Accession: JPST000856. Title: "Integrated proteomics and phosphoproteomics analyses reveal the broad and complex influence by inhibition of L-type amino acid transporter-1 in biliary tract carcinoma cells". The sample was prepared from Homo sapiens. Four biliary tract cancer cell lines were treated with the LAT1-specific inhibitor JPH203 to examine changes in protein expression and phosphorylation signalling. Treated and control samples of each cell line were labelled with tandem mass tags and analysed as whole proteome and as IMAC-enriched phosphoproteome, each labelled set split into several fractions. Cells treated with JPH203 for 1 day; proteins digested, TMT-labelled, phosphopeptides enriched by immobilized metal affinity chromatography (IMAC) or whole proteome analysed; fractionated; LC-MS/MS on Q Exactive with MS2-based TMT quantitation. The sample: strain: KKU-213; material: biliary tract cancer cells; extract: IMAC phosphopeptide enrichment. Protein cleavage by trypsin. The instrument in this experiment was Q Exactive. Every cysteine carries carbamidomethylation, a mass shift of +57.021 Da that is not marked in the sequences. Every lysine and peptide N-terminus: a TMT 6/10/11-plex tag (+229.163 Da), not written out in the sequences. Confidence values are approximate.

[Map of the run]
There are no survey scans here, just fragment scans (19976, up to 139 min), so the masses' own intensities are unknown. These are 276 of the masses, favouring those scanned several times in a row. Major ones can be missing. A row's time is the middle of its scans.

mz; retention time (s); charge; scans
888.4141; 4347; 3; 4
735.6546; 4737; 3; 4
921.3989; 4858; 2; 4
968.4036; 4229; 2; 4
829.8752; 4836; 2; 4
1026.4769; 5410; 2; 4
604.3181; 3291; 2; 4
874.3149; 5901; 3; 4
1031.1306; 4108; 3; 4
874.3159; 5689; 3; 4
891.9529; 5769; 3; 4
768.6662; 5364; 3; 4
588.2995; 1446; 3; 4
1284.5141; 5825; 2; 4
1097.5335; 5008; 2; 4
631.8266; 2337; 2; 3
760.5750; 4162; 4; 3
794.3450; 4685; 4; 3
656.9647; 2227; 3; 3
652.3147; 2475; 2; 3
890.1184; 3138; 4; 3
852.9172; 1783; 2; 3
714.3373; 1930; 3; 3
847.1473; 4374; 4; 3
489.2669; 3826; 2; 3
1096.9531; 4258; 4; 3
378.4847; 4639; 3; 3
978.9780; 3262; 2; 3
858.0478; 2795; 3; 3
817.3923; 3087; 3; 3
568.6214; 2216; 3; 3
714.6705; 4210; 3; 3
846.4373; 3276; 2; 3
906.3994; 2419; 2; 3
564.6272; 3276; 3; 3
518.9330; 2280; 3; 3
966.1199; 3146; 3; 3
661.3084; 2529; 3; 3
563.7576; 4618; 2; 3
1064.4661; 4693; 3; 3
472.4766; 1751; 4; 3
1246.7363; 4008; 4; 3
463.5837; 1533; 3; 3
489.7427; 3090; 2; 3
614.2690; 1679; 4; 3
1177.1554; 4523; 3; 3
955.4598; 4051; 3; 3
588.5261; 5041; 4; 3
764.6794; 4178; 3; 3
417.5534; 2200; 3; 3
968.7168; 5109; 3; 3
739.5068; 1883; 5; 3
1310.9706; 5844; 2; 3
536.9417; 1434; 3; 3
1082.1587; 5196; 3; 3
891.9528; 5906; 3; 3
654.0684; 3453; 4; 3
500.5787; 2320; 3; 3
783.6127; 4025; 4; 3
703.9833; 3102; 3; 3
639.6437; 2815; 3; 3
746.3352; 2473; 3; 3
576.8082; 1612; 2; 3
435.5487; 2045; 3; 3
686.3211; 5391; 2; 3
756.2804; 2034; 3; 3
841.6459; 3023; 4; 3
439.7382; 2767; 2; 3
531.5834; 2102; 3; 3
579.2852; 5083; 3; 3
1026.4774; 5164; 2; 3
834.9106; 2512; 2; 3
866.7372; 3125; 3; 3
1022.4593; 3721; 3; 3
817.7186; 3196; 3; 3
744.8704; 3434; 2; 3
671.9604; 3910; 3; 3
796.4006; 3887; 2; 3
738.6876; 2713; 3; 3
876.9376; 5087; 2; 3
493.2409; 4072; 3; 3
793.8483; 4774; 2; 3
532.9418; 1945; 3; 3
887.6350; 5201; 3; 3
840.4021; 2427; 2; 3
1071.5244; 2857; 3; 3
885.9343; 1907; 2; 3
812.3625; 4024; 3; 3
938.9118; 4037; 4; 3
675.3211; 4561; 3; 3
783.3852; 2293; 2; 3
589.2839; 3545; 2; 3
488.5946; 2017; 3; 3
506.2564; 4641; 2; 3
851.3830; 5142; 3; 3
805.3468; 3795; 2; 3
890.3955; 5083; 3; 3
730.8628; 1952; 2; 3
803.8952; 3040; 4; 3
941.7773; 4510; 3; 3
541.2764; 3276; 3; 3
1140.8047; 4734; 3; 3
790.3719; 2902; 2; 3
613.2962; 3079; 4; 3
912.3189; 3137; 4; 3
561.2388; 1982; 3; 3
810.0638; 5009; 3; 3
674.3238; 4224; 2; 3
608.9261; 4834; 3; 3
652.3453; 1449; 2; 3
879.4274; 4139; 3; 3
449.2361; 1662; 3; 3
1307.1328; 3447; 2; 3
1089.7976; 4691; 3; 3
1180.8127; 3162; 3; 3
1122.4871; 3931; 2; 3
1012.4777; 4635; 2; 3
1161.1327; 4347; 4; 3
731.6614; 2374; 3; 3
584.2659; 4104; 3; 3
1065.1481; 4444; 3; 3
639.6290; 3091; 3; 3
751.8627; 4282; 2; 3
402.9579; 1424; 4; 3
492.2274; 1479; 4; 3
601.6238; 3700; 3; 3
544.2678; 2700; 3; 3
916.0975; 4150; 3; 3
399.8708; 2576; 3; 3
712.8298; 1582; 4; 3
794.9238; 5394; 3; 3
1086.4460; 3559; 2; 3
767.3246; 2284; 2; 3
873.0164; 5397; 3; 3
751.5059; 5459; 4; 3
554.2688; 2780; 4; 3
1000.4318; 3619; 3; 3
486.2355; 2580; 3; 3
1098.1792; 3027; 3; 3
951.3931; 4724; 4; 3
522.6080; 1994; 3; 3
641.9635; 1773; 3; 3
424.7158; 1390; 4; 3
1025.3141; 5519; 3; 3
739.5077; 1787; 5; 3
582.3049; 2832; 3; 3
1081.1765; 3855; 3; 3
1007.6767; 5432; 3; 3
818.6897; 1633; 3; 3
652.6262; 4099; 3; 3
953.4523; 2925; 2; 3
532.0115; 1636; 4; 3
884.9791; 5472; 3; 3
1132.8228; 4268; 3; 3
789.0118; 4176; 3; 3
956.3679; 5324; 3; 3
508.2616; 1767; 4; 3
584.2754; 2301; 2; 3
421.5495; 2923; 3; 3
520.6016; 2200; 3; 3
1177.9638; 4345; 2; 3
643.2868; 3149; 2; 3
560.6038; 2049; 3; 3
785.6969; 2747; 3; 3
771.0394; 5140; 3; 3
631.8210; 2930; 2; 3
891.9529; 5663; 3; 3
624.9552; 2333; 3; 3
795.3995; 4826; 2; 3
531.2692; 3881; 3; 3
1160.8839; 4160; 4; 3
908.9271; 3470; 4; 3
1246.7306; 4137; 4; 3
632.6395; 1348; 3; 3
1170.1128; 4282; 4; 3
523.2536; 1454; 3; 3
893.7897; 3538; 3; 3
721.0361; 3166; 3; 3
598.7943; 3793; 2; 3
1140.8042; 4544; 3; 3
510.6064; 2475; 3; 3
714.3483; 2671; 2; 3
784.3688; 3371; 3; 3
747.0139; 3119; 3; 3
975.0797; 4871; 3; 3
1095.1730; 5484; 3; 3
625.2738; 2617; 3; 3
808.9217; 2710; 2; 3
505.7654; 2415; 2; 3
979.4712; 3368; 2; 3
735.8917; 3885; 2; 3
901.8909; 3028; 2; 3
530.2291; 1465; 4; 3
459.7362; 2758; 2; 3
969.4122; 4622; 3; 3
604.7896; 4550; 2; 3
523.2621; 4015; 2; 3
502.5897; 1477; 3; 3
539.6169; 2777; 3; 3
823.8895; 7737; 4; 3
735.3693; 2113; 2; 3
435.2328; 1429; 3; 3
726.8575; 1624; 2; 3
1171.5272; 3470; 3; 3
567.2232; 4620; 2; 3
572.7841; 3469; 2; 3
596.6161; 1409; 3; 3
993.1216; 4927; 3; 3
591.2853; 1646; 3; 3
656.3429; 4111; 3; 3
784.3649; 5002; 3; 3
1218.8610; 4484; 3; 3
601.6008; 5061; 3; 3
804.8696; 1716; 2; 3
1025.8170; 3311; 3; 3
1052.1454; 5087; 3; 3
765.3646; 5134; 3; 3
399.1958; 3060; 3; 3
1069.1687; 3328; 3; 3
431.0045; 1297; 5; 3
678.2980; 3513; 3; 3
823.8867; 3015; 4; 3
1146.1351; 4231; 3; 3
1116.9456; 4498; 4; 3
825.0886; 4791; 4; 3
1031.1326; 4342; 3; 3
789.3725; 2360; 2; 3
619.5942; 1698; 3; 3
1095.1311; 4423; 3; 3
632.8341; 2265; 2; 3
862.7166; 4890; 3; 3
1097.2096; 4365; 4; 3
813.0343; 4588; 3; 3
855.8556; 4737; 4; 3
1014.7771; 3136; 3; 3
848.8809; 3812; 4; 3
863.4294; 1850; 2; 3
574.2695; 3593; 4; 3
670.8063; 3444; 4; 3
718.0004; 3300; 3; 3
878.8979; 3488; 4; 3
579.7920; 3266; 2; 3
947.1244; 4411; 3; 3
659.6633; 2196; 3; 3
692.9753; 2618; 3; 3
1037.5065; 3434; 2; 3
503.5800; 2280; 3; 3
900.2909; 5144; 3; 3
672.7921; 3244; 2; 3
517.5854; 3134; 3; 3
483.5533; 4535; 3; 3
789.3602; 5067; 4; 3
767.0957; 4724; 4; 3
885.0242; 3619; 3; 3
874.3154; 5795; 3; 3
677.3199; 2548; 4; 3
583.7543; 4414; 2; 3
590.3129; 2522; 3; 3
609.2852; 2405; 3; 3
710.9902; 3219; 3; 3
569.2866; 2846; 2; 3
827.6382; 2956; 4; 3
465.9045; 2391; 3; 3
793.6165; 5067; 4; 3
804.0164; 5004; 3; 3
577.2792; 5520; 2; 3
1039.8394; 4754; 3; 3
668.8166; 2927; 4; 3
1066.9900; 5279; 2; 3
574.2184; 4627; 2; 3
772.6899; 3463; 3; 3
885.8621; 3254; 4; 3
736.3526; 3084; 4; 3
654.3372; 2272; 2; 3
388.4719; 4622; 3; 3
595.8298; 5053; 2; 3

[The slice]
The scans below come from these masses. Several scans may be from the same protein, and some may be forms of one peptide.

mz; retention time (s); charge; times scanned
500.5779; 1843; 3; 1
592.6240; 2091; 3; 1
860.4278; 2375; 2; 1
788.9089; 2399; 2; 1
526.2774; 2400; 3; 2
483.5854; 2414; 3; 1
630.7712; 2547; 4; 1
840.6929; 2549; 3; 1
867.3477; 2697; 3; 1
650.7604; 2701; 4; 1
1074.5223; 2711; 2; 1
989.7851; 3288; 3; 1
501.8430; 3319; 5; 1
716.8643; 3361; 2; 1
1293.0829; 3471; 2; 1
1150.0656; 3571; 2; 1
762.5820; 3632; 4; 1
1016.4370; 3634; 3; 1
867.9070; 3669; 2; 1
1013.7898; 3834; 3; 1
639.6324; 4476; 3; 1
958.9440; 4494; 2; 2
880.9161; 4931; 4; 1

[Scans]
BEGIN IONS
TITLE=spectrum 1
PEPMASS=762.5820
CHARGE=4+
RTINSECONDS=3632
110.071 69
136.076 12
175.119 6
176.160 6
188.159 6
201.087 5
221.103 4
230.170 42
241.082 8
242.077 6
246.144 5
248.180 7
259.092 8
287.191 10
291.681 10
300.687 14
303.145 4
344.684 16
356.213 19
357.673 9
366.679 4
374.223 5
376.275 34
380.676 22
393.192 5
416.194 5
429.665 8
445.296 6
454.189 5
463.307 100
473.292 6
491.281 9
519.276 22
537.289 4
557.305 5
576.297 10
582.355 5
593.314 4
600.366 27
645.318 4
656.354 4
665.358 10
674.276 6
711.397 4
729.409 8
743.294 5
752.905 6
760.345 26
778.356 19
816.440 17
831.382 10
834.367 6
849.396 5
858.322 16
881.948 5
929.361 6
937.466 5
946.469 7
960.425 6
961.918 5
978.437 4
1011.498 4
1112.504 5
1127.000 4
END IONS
Interpretation: GS[Phospho]YGS[Phospho]DAEEEEYRQQLSEHSK
Confidence in the match: 0.98
Other possibilities: none close
Interpreted peaks: 110.071 = immonium H, 136.076 = immonium Y, 201.087 = internal AE, 230.170 = tag ion, 241.082 = internal EE-H2O, 259.092 = internal EE, 287.191 = b1, 291.681 = y3-H2O^2+, 300.687 = y3^2+, 356.213 = b2-H3PO4, 376.275 = y1, 445.296 = y2-H2O, 454.189 = b2, 463.307 = y2, 519.276 = b3-H3PO4, 576.297 = b4-H3PO4, 582.355 = y3-H2O, 600.366 = y3, 674.276 = b4, 711.397 = y4-H2O, 729.409 = y4, 743.294 = b5-H3PO4, 752.905 = y10^2+, 816.440 = y5, 858.322 = b6-H3PO4, 881.948 = y12^2+, 929.361 = b7-H3PO4, 937.466 = y13-H2O^2+, 946.469 = y13^2+

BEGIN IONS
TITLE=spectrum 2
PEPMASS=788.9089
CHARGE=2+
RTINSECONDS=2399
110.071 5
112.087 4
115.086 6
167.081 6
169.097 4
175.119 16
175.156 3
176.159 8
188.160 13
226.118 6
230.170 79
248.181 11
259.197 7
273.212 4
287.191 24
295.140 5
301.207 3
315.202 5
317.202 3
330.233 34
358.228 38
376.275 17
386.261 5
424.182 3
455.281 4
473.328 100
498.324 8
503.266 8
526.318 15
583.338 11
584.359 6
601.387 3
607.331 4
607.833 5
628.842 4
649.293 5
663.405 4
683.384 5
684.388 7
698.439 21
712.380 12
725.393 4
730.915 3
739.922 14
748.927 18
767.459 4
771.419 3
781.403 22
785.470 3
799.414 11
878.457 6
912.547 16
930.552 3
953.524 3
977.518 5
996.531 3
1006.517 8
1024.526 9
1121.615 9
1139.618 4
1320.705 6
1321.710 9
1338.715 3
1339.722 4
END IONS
Interpretation: GAPAGES[Phospho]PQPK
Confidence in the match: 0.99
Other possibilities: none close
Interpreted peaks: 169.097 = internal AP, 226.118 = internal PQ, 230.170 = tag ion, 259.197 = a1, 287.191 = b1, 330.233 = a2, 358.228 = b2, 376.275 = y1, 455.281 = b3, 473.328 = y2, 498.324 = a4, 526.318 = b4, 583.338 = b5, 584.359 = y3-NH3, 601.387 = y3, 684.388 = a6, 698.439 = y4, 712.380 = b6, 739.922 = parent-H3PO4^2+, 767.459 = y5-H3PO4, 781.403 = b7-H3PO4, 878.457 = b8-H3PO4, 953.524 = y7-H3PO4, 1006.517 = b9-H3PO4, 1121.615 = y9-H3PO4

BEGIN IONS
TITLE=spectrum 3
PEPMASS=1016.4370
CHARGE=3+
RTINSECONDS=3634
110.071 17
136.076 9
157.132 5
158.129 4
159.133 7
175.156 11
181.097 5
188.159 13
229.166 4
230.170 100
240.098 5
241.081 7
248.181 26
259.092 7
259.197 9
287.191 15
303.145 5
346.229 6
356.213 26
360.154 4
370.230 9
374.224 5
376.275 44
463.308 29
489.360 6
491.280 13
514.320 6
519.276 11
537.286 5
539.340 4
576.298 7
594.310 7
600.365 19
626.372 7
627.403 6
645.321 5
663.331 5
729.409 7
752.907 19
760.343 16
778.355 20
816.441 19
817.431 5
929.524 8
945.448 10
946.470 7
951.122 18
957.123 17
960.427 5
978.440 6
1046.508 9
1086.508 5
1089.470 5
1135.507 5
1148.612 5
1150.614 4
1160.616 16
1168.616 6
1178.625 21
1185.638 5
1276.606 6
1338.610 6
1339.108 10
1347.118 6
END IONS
Same neutral mass as scan 1, in a different charge state and at about the same time. A modification may sit on another residue here, which would move the fragments between the two sites. Shared peaks include scan 1's b1, y1, y2, y3, y4 and y5.
Interpretation: GSYGS[Phospho]DAEEEEY[Phospho]RQQLSEHSK
Confidence in the match: 0.85
Other possibilities: GS[Phospho]YGS[Phospho]DAEEEEYRQQLSEHSK (0.05)
Same sequence; the site is what is uncertain.
Interpreted peaks, taking the likeliest candidate: 110.071 = immonium H, 136.076 = immonium Y, 230.170 = tag ion, 259.197 = a1, 287.191 = b1, 346.229 = a2, 356.213 = b2-H2O, 374.224 = b2, 376.275 = y1, 463.308 = y2, 519.276 = b3-H2O, 537.286 = b3, 576.298 = b4-H2O, 594.310 = b4, 600.365 = y3, 663.331 = b5-H3PO4, 729.409 = y4, 778.355 = b6-H3PO4, 816.441 = y5, 929.524 = y6, 978.440 = b8-H3PO4, 1168.616 = y8-NH3, 1185.638 = y8

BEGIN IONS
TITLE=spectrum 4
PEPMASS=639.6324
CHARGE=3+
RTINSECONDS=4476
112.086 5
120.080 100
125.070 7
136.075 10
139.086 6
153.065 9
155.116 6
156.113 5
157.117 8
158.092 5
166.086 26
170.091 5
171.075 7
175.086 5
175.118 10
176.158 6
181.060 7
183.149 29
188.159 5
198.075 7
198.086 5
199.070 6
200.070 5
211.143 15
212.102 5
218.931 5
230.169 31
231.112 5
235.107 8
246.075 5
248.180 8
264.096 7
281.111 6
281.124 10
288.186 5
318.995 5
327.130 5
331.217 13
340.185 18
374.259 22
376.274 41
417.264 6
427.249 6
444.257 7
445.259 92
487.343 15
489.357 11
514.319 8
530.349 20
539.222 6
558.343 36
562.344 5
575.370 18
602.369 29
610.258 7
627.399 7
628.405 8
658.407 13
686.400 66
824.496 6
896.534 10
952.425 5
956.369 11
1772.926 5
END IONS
Interpretation: TNLQPLES[Phospho]TQSQDF
Confidence in the match: 0.50
Other possibilities: TNLQPLESTQS[Phospho]QDF (0.25); TNLQPLEST[Phospho]QSQDF (0.20)
Same sequence; the site is what is uncertain.
Interpreted peaks, taking the likeliest candidate: 120.080 = immonium F, 166.086 = y1, 183.149 = internal PL-CO, 211.143 = internal PL, 230.169 = tag ion, 281.111 = y2, 331.217 = b1, 340.185 = internal PLE, 417.264 = a2, 427.249 = b2-H2O, 445.259 = b2, 530.349 = a3, 558.343 = b3, 658.407 = a4, 686.400 = b4, 896.534 = b6

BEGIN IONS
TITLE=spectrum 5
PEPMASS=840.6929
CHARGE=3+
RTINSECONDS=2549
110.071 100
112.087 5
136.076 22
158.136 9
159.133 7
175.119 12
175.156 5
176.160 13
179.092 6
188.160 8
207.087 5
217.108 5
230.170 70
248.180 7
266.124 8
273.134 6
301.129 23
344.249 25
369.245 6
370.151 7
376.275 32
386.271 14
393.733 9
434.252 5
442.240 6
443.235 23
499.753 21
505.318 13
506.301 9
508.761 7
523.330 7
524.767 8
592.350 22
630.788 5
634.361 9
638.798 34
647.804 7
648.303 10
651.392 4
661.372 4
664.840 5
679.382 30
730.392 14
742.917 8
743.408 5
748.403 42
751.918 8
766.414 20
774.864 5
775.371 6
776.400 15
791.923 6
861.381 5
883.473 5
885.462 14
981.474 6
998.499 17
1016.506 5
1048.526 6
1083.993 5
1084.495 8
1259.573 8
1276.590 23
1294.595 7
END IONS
Interpretation: RHQYS[Phospho]DYDYHS[Phospho]SSEK
Confidence in the match: 0.80
Other possibilities: RHQYS[Phospho]DYDYHSS[Phospho]SEK (0.15)
Same sequence; the site is what is uncertain.
Interpreted peaks, taking the likeliest candidate: 110.071 = immonium H, 112.087 = immonium R-NH3, 136.076 = immonium Y, 230.170 = tag ion, 266.124 = internal HQ, 273.134 = internal YH-CO, 301.129 = internal YH, 376.275 = y1, 386.271 = b1, 442.240 = b5-H3PO4^2+, 443.235 = y6-H3PO4^2+, 499.753 = b6-H3PO4^2+, 505.318 = y2, 506.301 = b2-NH3, 523.330 = b2, 524.767 = y7-H3PO4^2+, 592.350 = y3, 634.361 = b3-NH3, 638.798 = b8-H3PO4^2+, 651.392 = b3, 661.372 = y4-H2O, 679.382 = y4, 748.403 = y5-H3PO4, 883.473 = b5-H3PO4, 885.462 = y6-H3PO4, 998.499 = b6-H3PO4, 1048.526 = y7-H3PO4, 1276.590 = b8-H3PO4

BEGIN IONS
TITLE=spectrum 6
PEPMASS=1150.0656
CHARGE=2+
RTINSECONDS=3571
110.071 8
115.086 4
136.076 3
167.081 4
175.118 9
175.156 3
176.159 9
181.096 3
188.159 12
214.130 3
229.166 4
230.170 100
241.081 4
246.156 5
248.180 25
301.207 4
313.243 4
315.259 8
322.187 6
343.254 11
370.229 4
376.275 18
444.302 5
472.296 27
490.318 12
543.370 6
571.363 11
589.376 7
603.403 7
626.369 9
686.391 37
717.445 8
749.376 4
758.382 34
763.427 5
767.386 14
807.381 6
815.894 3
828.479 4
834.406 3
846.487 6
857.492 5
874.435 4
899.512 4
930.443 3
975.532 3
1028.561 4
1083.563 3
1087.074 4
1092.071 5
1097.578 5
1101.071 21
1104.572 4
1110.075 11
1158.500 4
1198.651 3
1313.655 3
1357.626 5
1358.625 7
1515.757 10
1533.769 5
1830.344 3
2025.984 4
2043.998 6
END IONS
Interpretation: LEVN[Deamidated]GRES[Phospho]EEENLNK
Confidence in the match: 0.90
Other possibilities: none close
Interpreted peaks: 214.130 = internal GR, 230.170 = tag ion, 315.259 = a1, 343.254 = b1, 376.275 = y1, 444.302 = a2, 472.296 = b2, 490.318 = y2, 543.370 = a3, 571.363 = b3, 603.403 = y3, 686.391 = b4, 717.445 = y4, 758.382 = y11-H3PO4^2+, 815.894 = y12-H3PO4^2+, 828.479 = y5-H2O, 846.487 = y5, 899.512 = b6, 975.532 = y6, 1028.561 = b7, 1097.578 = b8-H3PO4, 1101.071 = parent-H3PO4^2+, 1104.572 = y7, 1515.757 = y11-H3PO4

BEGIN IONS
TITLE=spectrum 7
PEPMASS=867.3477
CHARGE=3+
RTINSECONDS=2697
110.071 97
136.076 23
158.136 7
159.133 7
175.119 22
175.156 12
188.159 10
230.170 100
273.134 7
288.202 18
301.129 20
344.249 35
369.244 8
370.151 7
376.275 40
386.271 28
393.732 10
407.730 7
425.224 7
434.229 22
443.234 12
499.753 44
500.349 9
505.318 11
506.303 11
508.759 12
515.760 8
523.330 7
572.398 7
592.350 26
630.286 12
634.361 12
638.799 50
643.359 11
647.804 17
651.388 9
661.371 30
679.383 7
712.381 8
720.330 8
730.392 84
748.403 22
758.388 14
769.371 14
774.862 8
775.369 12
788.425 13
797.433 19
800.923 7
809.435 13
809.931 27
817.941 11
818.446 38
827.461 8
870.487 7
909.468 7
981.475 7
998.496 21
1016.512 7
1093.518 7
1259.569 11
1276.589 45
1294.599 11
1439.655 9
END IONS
Interpretation: RHQYS[Phospho]DYDY[Phospho]HS[Phospho]SSEK
Confidence in the match: 0.50
Other possibilities: RHQYS[Phospho]DYDYHS[Phospho]S[Phospho]SEK (0.25); RHQYS[Phospho]DYDY[Phospho]HSS[Phospho]SEK (0.20)
Same sequence; the site is what is uncertain.
Interpreted peaks, taking the likeliest candidate: 110.071 = immonium H, 136.076 = immonium Y, 230.170 = tag ion, 376.275 = y1, 386.271 = b1, 407.730 = b4^2+, 443.234 = y6-H3PO4^2+, 499.753 = b6-H3PO4^2+, 505.318 = y2, 506.303 = b2-NH3, 523.330 = b2, 592.350 = y3, 634.361 = b3-NH3, 638.799 = b8-H3PO4^2+, 651.388 = b3, 661.371 = y4-H2O, 679.383 = y4, 748.403 = y5-H3PO4, 797.433 = b4-NH3, 998.496 = b6-H3PO4, 1276.589 = b8-H3PO4

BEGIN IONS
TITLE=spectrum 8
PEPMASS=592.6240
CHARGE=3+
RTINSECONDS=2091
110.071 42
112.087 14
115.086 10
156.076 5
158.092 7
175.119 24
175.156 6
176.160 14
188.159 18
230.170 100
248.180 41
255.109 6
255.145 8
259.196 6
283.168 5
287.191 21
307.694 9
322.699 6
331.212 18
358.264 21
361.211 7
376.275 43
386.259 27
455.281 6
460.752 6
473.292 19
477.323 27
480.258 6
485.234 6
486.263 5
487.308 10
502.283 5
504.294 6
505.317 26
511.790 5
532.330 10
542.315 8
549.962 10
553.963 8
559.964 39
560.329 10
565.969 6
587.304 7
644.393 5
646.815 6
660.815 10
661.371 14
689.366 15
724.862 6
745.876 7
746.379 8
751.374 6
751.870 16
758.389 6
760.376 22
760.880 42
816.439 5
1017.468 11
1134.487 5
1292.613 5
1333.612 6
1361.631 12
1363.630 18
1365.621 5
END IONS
Interpretation: GVSSES[Phospho]SGDREK
Confidence in the match: 0.95
Other possibilities: none close
Interpreted peaks: 112.087 = immonium R-NH3, 230.170 = tag ion, 259.196 = a1, 287.191 = b1, 322.699 = y3-NH3^2+, 331.212 = y3^2+, 358.264 = a2, 376.275 = y1, 386.259 = b2, 455.281 = b3-H2O, 460.752 = y6^2+, 473.292 = b3, 487.308 = y2-H2O, 505.317 = y2, 532.330 = a4, 542.315 = b4-H2O, 559.964 = parent-H3PO4^3+, 560.329 = b4, 644.393 = y3-NH3, 646.815 = y10-H3PO4^2+, 661.371 = a5, 689.366 = b5, 758.389 = b6-H3PO4, 816.439 = y5-NH3, 1017.468 = b9-H3PO4

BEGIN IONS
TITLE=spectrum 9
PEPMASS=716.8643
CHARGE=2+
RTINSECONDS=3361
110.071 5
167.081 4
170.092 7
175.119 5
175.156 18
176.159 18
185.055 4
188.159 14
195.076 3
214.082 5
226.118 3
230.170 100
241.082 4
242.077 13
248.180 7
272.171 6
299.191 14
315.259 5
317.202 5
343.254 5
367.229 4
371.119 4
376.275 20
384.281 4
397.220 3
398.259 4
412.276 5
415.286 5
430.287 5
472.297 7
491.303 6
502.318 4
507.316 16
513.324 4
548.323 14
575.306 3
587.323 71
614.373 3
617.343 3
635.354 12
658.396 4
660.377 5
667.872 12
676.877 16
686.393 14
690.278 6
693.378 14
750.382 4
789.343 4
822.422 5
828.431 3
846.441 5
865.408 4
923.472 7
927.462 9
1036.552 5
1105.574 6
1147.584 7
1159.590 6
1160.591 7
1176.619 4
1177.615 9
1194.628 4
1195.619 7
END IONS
Interpretation: S[Phospho]LTEGEMK
Confidence in the match: 0.80
Other possibilities: SLT[Phospho]EGEMK (0.10)
Same sequence; the site is what is uncertain.
Interpreted peaks, taking the likeliest candidate: 230.170 = tag ion, 376.275 = y1, 412.276 = b2-H3PO4, 507.316 = y2, 513.324 = b3-H3PO4, 667.872 = parent-H3PO4^2+, 693.378 = y4, 822.422 = y5, 828.431 = b6-H3PO4, 923.472 = y6, 1036.552 = y7

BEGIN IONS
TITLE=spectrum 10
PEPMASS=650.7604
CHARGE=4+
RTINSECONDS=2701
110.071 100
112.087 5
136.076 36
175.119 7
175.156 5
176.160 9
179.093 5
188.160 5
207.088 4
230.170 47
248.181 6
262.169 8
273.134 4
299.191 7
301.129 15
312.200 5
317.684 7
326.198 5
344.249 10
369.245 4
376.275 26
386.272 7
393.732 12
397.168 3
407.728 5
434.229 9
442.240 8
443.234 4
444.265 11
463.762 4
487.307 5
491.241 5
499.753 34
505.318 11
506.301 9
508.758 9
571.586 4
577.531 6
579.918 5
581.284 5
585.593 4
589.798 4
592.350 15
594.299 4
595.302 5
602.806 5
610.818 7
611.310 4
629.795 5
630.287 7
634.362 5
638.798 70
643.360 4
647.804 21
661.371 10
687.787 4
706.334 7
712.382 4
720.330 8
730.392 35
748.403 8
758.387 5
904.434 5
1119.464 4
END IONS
Interpretation: RHQYS[Phospho]DYDY[Phospho]HSS[Phospho]SEK
Confidence in the match: 0.65
Other possibilities: RHQYS[Phospho]DYDY[Phospho]HS[Phospho]SSEK (0.15); RHQYS[Phospho]DYDYHS[Phospho]S[Phospho]SEK (0.15)
Same sequence; the site is what is uncertain.
Interpreted peaks, taking the likeliest candidate: 110.071 = immonium H, 112.087 = immonium R-NH3, 136.076 = immonium Y, 230.170 = tag ion, 262.169 = b2^2+, 317.684 = b3-NH3^2+, 326.198 = b3^2+, 376.275 = y1, 386.272 = b1, 407.728 = b4^2+, 442.240 = b5-H3PO4^2+, 443.234 = y6-H3PO4^2+, 487.307 = y2-H2O, 499.753 = b6-H3PO4^2+, 505.318 = y2, 506.301 = b2-NH3, 581.284 = b7-H3PO4^2+, 592.350 = y3, 634.362 = b3-NH3, 638.798 = b8-H3PO4^2+, 661.371 = y4-H3PO4, 687.787 = b8^2+, 748.403 = y5-H3PO4

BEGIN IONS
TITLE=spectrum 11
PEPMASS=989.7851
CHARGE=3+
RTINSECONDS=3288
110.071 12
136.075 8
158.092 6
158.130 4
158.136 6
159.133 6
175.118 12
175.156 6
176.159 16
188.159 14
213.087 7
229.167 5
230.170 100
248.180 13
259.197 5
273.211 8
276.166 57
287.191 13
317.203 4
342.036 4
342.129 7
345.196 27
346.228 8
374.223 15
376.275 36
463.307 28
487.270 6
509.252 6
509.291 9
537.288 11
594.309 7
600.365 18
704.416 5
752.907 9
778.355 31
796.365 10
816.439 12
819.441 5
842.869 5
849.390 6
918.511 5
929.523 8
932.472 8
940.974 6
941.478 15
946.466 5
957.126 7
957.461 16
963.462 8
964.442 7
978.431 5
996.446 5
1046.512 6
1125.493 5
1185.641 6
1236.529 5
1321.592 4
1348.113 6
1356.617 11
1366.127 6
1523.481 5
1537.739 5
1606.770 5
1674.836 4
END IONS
Relative to scan 3, this peptide measures about 79.96 Da lighter. The peaks in common include scan 3's b3, b4, y1, y2, y3, y5, y6 and y8.
Interpretation: GSYGS[Phospho]DAEEEEYRQQLSEHSK
Confidence in the match: 0.99
Other possibilities: none close
Interpreted peaks: 110.071 = immonium H, 136.075 = immonium Y, 230.170 = tag ion, 259.197 = a1, 287.191 = b1, 346.228 = a2, 374.223 = b2, 376.275 = y1, 463.307 = y2, 509.291 = a3, 537.288 = b3, 594.309 = b4, 600.365 = y3, 752.907 = y10^2+, 778.355 = b6-H3PO4, 816.439 = y5, 842.869 = b13-H3PO4^2+, 849.390 = b7-H3PO4, 929.523 = y6, 946.466 = y13^2+, 957.126 = parent-H3PO4^3+, 957.461 = parent-H3PO4^3+ 13C, 978.431 = b8-H3PO4, 1046.512 = y15^2+, 1185.641 = y8, 1236.529 = b10-H3PO4

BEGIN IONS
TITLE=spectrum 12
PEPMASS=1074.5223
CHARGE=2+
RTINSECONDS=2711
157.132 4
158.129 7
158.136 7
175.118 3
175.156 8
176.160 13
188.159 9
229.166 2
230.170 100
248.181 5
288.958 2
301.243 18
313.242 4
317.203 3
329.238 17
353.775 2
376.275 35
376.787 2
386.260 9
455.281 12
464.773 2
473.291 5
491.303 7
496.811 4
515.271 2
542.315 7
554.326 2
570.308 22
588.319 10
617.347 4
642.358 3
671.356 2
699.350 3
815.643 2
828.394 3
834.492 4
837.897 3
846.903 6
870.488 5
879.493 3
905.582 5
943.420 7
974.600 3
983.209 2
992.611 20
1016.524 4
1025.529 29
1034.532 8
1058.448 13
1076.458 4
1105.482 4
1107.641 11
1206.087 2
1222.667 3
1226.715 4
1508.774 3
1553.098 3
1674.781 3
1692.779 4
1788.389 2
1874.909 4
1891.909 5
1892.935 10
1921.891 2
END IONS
Interpretation: VGS[Phospho]DEEDDSGKDK
Confidence in the match: 0.99
Other possibilities: none close
Interpreted peaks: 230.170 = tag ion, 301.243 = a1, 329.238 = b1, 376.275 = y1, 386.260 = b2, 455.281 = b3-H3PO4, 473.291 = y2-H2O, 491.303 = y2, 554.326 = y6^2+, 570.308 = b4-H3PO4, 617.347 = internal DSGK, 699.350 = b5-H3PO4, 828.394 = b6-H3PO4, 837.897 = b12-H3PO4^2+, 905.582 = y4, 943.420 = b7-H3PO4, 974.600 = y5-H2O, 992.611 = y5, 1025.529 = parent-H3PO4^2+, 1058.448 = b8-H3PO4, 1107.641 = y6, 1222.667 = y7, 1674.781 = b12-H3PO4

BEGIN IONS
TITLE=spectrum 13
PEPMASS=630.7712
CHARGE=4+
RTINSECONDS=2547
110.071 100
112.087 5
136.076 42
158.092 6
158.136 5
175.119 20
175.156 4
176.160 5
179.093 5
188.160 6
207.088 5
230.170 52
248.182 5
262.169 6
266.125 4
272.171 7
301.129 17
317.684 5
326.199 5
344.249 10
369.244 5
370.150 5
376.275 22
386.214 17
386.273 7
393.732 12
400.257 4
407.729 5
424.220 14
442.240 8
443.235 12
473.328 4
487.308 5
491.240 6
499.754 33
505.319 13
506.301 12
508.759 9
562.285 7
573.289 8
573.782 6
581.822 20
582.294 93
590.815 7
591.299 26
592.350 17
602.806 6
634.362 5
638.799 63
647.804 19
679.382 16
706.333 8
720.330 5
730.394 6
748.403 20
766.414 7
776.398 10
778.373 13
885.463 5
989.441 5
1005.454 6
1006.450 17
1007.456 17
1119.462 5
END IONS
Interpretation: RHQYS[Phospho]DYDYHS[Phospho]SSEK
Confidence in the match: 0.95
Other possibilities: none close
Interpreted peaks: 110.071 = immonium H, 112.087 = immonium R-NH3, 136.076 = immonium Y, 230.170 = tag ion, 262.169 = b2^2+, 266.125 = internal HQ, 301.129 = internal YH, 317.684 = b3-NH3^2+, 326.199 = b3^2+, 376.275 = y1, 386.273 = b1, 407.729 = b4^2+, 442.240 = b5-H3PO4^2+, 443.235 = y6-H3PO4^2+, 487.308 = y2-H2O, 499.754 = b6-H3PO4^2+, 505.319 = y2, 506.301 = b2-NH3, 592.350 = y3, 634.362 = b3-NH3, 638.799 = b8-H3PO4^2+, 679.382 = y4, 720.330 = b9-H3PO4^2+, 748.403 = y5-H3PO4, 885.463 = y6-H3PO4

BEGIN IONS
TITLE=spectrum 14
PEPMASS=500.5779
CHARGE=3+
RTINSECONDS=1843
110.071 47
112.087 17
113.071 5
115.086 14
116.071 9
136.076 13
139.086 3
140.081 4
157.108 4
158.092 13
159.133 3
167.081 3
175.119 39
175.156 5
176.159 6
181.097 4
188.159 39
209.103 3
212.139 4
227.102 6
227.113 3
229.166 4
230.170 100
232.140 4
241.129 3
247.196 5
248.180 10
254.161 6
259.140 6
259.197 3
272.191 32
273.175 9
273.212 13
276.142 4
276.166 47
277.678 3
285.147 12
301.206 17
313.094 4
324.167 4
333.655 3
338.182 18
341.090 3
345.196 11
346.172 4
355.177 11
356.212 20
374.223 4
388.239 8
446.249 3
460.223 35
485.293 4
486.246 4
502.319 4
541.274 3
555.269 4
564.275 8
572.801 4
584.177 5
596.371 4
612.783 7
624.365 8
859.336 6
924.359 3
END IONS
Interpretation: APSRPY[Phospho]QDTR
Confidence in the match: 0.99
Other possibilities: none close
Interpreted peaks: 112.087 = immonium R-NH3, 136.076 = immonium Y, 157.108 = y1-H2O, 158.092 = y1-NH3, 175.119 = y1, 230.170 = tag ion, 259.140 = y2-NH3, 273.212 = a1, 276.166 = y2, 301.206 = b1, 485.293 = b3, 555.269 = b7^2+, 584.177 = internal PY[Phospho]QD, 612.783 = b8^2+, 624.365 = b4-NH3, 859.336 = y6

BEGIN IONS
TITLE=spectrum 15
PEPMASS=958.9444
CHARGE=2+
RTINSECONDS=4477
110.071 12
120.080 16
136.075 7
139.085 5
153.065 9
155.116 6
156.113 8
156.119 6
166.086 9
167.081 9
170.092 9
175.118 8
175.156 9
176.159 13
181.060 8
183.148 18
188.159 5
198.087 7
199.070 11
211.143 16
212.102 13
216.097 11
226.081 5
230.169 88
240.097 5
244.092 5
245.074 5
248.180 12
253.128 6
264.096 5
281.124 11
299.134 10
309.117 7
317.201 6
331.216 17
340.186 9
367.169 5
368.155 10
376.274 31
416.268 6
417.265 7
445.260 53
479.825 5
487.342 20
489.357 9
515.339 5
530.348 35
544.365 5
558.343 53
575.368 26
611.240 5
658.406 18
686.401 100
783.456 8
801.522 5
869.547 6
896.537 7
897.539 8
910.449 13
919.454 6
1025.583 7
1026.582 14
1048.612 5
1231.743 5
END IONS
Interpretation: TNLQPLES[Phospho]TQSQDF
Confidence in the match: 0.40
Other possibilities: TNLQPLEST[Phospho]QSQDF (0.30); TNLQPLESTQS[Phospho]QDF (0.25)
Same sequence; the site is what is uncertain.
Interpreted peaks, taking the likeliest candidate: 120.080 = immonium F, 166.086 = y1, 230.169 = tag ion, 331.216 = b1, 340.186 = internal PLE, 417.265 = a2, 445.260 = b2, 530.348 = a3, 558.343 = b3, 658.406 = a4, 686.401 = b4, 783.456 = b5, 896.537 = b6, 897.539 = b6 13C, 1025.583 = b7

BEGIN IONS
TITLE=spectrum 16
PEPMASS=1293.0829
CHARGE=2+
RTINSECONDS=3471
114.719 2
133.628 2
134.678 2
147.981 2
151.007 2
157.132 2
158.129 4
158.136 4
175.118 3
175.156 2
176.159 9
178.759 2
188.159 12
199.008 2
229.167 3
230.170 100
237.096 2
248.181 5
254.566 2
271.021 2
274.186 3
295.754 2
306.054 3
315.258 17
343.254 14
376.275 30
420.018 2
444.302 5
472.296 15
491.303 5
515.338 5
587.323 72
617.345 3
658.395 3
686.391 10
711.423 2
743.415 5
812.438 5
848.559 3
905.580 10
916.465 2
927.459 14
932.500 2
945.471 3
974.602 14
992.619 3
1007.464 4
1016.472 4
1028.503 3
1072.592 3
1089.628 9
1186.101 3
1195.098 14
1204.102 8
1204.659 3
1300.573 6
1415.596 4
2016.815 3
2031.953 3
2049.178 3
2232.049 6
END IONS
Compared with scan 12, this peptide measures about 437.12 Da heavier. The peaks in common include that scan's y1, y2 and y4.
Interpretation: IEDVGS[Phospho]DEEDDS[Phospho]GKDK
Confidence in the match: 0.99
Other possibilities: none close
Interpreted peaks: 230.170 = tag ion, 315.258 = a1, 343.254 = b1, 376.275 = y1, 444.302 = a2, 472.296 = b2, 491.303 = y2, 587.323 = b3, 658.395 = a4, 686.391 = b4, 743.415 = b5, 812.438 = b6-H3PO4, 848.559 = y3, 905.580 = y4, 927.459 = b7-H3PO4, 974.602 = y5-H3PO4, 1089.628 = y6-H3PO4, 1204.659 = y7-H3PO4, 1300.573 = b10-H3PO4, 1415.596 = b11-H3PO4

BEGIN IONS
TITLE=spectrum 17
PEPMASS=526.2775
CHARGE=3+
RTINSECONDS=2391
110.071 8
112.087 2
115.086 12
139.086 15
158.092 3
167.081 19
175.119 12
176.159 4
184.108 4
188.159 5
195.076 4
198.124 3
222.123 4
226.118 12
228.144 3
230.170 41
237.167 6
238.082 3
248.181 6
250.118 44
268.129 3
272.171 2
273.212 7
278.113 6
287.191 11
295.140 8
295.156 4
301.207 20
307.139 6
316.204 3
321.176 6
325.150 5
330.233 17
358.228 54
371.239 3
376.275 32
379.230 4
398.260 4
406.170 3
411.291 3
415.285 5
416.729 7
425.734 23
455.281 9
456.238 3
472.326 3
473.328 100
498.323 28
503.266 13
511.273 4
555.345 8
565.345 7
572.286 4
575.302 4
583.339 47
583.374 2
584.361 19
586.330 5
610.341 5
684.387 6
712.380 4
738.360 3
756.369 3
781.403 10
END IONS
Same neutral mass as scan 2, in a different charge state and at about the same time. The peaks in common include that scan's b1, b2, b3, b5, b6, y1 and y2.
Interpretation: GAPAGES[Phospho]PQPK
Confidence in the match: 0.99
Other possibilities: none close
Interpreted peaks: 198.124 = internal PQ-CO, 226.118 = internal PQ, 230.170 = tag ion, 237.167 = y2^2+, 287.191 = b1, 330.233 = a2, 358.228 = b2, 376.275 = y1, 455.281 = b3, 473.328 = y2, 555.345 = a5, 583.339 = b5, 583.374 = y3-H2O, 584.361 = y3-NH3, 684.387 = a6, 712.380 = b6, 781.403 = b7-H3PO4

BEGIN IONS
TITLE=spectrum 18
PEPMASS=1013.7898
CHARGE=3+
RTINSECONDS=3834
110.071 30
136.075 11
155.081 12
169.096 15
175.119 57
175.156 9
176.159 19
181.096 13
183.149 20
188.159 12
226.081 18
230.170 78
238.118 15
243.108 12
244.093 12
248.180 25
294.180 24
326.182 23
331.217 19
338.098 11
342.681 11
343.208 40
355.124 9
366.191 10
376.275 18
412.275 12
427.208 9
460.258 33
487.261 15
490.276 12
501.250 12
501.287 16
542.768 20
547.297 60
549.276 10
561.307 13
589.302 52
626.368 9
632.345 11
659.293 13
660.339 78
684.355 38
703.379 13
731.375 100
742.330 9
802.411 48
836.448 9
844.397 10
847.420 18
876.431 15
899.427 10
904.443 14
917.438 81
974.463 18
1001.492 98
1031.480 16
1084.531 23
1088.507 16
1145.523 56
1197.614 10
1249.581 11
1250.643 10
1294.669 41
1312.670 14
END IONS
Interpretation: TEEAAADGGGGMQNEPLT[Phospho]PGYHGFPAR
Confidence in the match: 0.99
Other possibilities: none close
Interpreted peaks: 110.071 = immonium H, 136.075 = immonium Y, 155.081 = internal PG, 169.096 = internal PA, 175.119 = y1, 226.081 = internal NE-H2O, 230.170 = tag ion, 243.108 = internal QN, 244.093 = internal NE, 326.182 = y3-NH3, 331.217 = b1, 342.681 = y6^2+, 343.208 = y3, 460.258 = b2, 490.276 = y4, 501.250 = y9^2+, 542.768 = y10-H3PO4^2+, 547.297 = y5, 561.307 = a3, 589.302 = b3, 632.345 = a4, 659.293 = internal PGYHGF, 660.339 = b4, 684.355 = y6, 703.379 = a5, 731.375 = b5, 802.411 = b6, 847.420 = y7, 899.427 = b7-H2O, 904.443 = y8, 917.438 = b7, 974.463 = b8, 1001.492 = y9, 1031.480 = b9, 1084.531 = y10-H3PO4, 1088.507 = b10, 1145.523 = b11, 1197.614 = y11-H3PO4, 1294.669 = y12-H3PO4

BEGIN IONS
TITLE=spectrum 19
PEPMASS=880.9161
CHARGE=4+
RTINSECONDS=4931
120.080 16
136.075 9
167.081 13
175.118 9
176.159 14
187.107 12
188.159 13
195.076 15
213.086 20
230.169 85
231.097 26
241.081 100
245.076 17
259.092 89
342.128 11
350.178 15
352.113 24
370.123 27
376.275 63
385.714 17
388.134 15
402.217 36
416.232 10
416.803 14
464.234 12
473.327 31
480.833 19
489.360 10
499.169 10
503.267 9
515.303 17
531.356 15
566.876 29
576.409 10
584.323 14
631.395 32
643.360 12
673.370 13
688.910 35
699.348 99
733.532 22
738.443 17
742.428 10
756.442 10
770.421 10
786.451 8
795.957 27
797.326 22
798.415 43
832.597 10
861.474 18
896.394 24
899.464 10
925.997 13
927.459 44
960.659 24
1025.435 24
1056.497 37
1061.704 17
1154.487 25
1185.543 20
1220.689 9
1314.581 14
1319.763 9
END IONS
Interpretation: GDLS[Phospho]DVEEEEEEEMDVDEATGAVKK
Confidence in the match: 0.99
Other possibilities: none close
Interpreted peaks: 230.169 = tag ion, 231.097 = internal EE-CO, 241.081 = internal EE-H2O, 245.076 = internal DE, 259.092 = internal EE, 370.123 = internal EEE-H2O, 376.275 = y1, 388.134 = internal EEE, 402.217 = b2, 416.803 = y3^2+, 480.833 = y5^2+, 515.303 = b3, 531.356 = y6^2+, 566.876 = y7^2+, 584.323 = b4-H3PO4, 631.395 = y8^2+, 688.910 = y9^2+, 699.348 = b5-H3PO4, 733.532 = y2, 738.443 = y10^2+, 795.957 = y11^2+, 797.326 = b5, 798.415 = b6-H3PO4, 832.597 = y3, 861.474 = y12^2+, 896.394 = b6, 925.997 = y13^2+, 927.459 = b7-H3PO4, 960.659 = y5, 1025.435 = b7, 1056.497 = b8-H3PO4, 1061.704 = y6, 1154.487 = b8, 1185.543 = b9-H3PO4, 1314.581 = b10-H3PO4

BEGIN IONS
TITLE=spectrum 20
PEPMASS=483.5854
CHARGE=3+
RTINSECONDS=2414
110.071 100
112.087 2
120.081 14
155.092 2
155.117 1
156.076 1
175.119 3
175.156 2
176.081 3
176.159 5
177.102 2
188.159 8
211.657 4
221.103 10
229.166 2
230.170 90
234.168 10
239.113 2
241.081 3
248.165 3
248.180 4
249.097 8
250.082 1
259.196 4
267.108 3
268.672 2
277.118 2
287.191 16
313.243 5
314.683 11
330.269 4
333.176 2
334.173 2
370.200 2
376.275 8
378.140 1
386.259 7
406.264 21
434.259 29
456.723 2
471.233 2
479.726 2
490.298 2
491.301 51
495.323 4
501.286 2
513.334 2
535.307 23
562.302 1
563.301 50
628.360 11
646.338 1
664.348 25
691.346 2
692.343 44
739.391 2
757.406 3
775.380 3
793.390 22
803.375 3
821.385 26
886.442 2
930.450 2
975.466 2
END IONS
Interpretation: GFEEEHKD
Confidence in the match: 0.99
Other possibilities: none close
Interpreted peaks: 110.071 = immonium H, 120.081 = immonium F, 230.170 = tag ion, 239.113 = internal EH-CO, 249.097 = internal EH-H2O, 259.196 = a1, 267.108 = internal EH, 277.118 = internal FE, 287.191 = b1, 314.683 = y3^2+, 370.200 = y4-H2O^2+, 406.264 = a2, 434.259 = b2, 479.726 = b6^2+, 491.301 = y2, 495.323 = internal HK, 535.307 = a3, 563.301 = b3, 628.360 = y3, 664.348 = a4, 692.343 = b4, 739.391 = y4-H2O, 757.406 = y4, 793.390 = a5, 803.375 = b5-H2O, 821.385 = b5, 886.442 = y5

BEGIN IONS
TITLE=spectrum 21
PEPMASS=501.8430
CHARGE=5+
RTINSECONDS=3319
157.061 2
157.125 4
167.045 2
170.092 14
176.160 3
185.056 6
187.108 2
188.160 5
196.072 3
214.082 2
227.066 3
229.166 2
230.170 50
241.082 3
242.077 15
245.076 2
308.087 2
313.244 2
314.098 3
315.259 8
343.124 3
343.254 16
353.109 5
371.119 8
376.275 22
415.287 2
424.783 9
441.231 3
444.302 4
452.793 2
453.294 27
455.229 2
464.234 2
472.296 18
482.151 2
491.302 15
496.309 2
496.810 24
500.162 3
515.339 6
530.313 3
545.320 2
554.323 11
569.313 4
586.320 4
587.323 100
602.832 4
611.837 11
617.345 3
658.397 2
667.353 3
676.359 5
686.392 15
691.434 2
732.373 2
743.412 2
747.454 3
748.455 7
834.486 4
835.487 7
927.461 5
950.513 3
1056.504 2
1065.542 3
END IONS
Against scan 16, the neutral mass is about 79.97 Da lighter. Shared peaks include scan 16's b1, b2, b3, b4, b5, y1 and y2.
Interpretation: IEDVGS[Phospho]DEEDDSGKDK
Confidence in the match: 0.99
Other possibilities: none close
Interpreted peaks: 227.066 = internal ED-H2O, 230.170 = tag ion, 245.076 = internal ED, 315.259 = a1, 343.254 = b1, 376.275 = y1, 415.287 = internal GK, 424.783 = y3^2+, 444.302 = a2, 453.294 = y4^2+, 472.296 = b2, 491.302 = y2, 496.810 = y5^2+, 530.313 = internal GKD, 545.320 = y6-H2O^2+, 554.323 = y6^2+, 569.313 = b3-H2O, 587.323 = b3, 602.832 = y7-H2O^2+, 611.837 = y7^2+, 617.345 = internal DSGK, 658.397 = a4, 667.353 = y8-H2O^2+, 676.359 = y8^2+, 686.392 = b4, 732.373 = y9-NH3^2+, 743.412 = b5, 927.461 = b7-H3PO4, 1056.504 = b8-H3PO4

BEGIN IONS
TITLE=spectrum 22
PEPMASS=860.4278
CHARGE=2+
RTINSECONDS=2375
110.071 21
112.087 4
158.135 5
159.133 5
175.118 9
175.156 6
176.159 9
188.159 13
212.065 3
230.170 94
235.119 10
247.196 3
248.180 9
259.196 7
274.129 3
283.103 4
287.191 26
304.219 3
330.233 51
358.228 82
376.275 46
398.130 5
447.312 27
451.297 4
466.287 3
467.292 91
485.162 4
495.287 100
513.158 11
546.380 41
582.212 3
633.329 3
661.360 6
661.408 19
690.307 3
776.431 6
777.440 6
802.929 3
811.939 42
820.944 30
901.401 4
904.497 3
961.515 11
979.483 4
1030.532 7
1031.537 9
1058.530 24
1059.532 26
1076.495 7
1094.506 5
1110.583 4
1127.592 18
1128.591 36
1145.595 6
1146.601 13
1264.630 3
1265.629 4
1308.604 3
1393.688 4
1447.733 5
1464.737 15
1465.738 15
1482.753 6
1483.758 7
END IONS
Interpretation: GAHPS[Phospho]GGADDVAK
Confidence in the match: 0.99
Other possibilities: none close
Interpreted peaks: 110.071 = immonium H, 230.170 = tag ion, 235.119 = internal HP, 259.196 = a1, 287.191 = b1, 330.233 = a2, 358.228 = b2, 376.275 = y1, 447.312 = y2, 467.292 = a3, 495.287 = b3, 546.380 = y3, 661.360 = b5-H3PO4, 661.408 = y4, 776.431 = y5, 904.497 = y7, 961.515 = y8, 1030.532 = y9-H3PO4, 1076.495 = b10-H3PO4, 1127.592 = y10-H3PO4

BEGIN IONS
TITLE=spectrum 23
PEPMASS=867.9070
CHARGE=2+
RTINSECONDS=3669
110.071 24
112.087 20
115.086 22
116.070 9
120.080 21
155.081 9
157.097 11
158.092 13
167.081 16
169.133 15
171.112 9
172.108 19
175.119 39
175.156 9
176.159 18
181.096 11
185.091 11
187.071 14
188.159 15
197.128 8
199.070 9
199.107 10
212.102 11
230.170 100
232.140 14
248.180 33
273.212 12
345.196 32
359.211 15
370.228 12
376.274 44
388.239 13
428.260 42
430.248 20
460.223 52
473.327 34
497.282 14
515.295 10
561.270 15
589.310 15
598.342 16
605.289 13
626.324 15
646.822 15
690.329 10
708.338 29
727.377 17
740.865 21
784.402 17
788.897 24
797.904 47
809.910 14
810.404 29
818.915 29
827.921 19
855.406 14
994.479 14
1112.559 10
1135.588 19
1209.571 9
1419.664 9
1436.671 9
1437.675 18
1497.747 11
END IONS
Interpretation: none found

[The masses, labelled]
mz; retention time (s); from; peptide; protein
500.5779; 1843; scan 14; APSRPY[Phospho]QDTR; TJP2
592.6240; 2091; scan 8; GVSSES[Phospho]SGDREK; SF3B2
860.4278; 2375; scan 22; GAHPS[Phospho]GGADDVAK; CKAP4
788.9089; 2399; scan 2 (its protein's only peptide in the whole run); GAPAGES[Phospho]PQPK; NIBAN2 (rests on one peptide)
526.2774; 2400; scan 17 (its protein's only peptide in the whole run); GAPAGES[Phospho]PQPK; NIBAN2 (rests on one peptide)
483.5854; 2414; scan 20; GFEEEHKD; SF3B2
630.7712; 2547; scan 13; RHQYS[Phospho]DYDYHS[Phospho]SSEK; TJP2
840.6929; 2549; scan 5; RHQYS[Phospho]DYDYHS[Phospho]SSEK (site uncertain); TJP2
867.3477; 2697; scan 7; RHQYS[Phospho]DYDY[Phospho]HS[Phospho]SSEK (site uncertain); TJP2
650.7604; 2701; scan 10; RHQYS[Phospho]DYDY[Phospho]HSS[Phospho]SEK (site uncertain); TJP2
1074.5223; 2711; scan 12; VGS[Phospho]DEEDDSGKDK; HSP90AB1 (or a close relative)
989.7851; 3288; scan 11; GSYGS[Phospho]DAEEEEYRQQLSEHSK; TJP2
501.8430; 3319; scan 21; IEDVGS[Phospho]DEEDDSGKDK; HSP90AB1 (or a close relative)
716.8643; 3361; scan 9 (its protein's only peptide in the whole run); S[Phospho]LTEGEMK (site uncertain); SASH1 (rests on one peptide)
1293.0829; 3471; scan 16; IEDVGS[Phospho]DEEDDS[Phospho]GKDK; HSP90AB1 (or a close relative)
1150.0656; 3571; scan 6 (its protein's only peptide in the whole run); LEVN[Deamidated]GRES[Phospho]EEENLNK; STAU1 (rests on one peptide)
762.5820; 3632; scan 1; GS[Phospho]YGS[Phospho]DAEEEEYRQQLSEHSK; TJP2
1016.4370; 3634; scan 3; GSYGS[Phospho]DAEEEEY[Phospho]RQQLSEHSK (site uncertain); TJP2
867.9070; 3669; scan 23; unlabelled; -
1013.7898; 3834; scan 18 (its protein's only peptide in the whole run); TEEAAADGGGGMQNEPLT[Phospho]PGYHGFPAR; RBFOX2 (rests on one peptide)
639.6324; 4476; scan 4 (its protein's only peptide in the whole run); TNLQPLES[Phospho]TQSQDF (site uncertain); GINS2 (rests on one peptide)
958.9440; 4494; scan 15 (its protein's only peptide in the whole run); TNLQPLES[Phospho]TQSQDF (site uncertain); GINS2 (rests on one peptide)
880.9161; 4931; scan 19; GDLS[Phospho]DVEEEEEEEMDVDEATGAVKK; SIN3A

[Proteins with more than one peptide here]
- Scans 1, 3, 5, 7, 10, 11, 13 and 14: 3 peptides of Tight junction protein 2 (TJP2, Q9UDY2). These scans cover residues 420-434 and 1145-1175 of its 1190 residues.
- Scans 8 and 20: 2 peptides of Splicing factor 3B subunit 2 (SF3B2, Q13435). These scans cover residues 341-352 and 423-430 of its 895 residues.
- Scans 12, 16 and 21: 2 peptides of Heat shock protein HSP 90-beta (HSP90AB1, P08238). These scans cover residues 250-265 of its 724 residues. Each could also come from a close relative.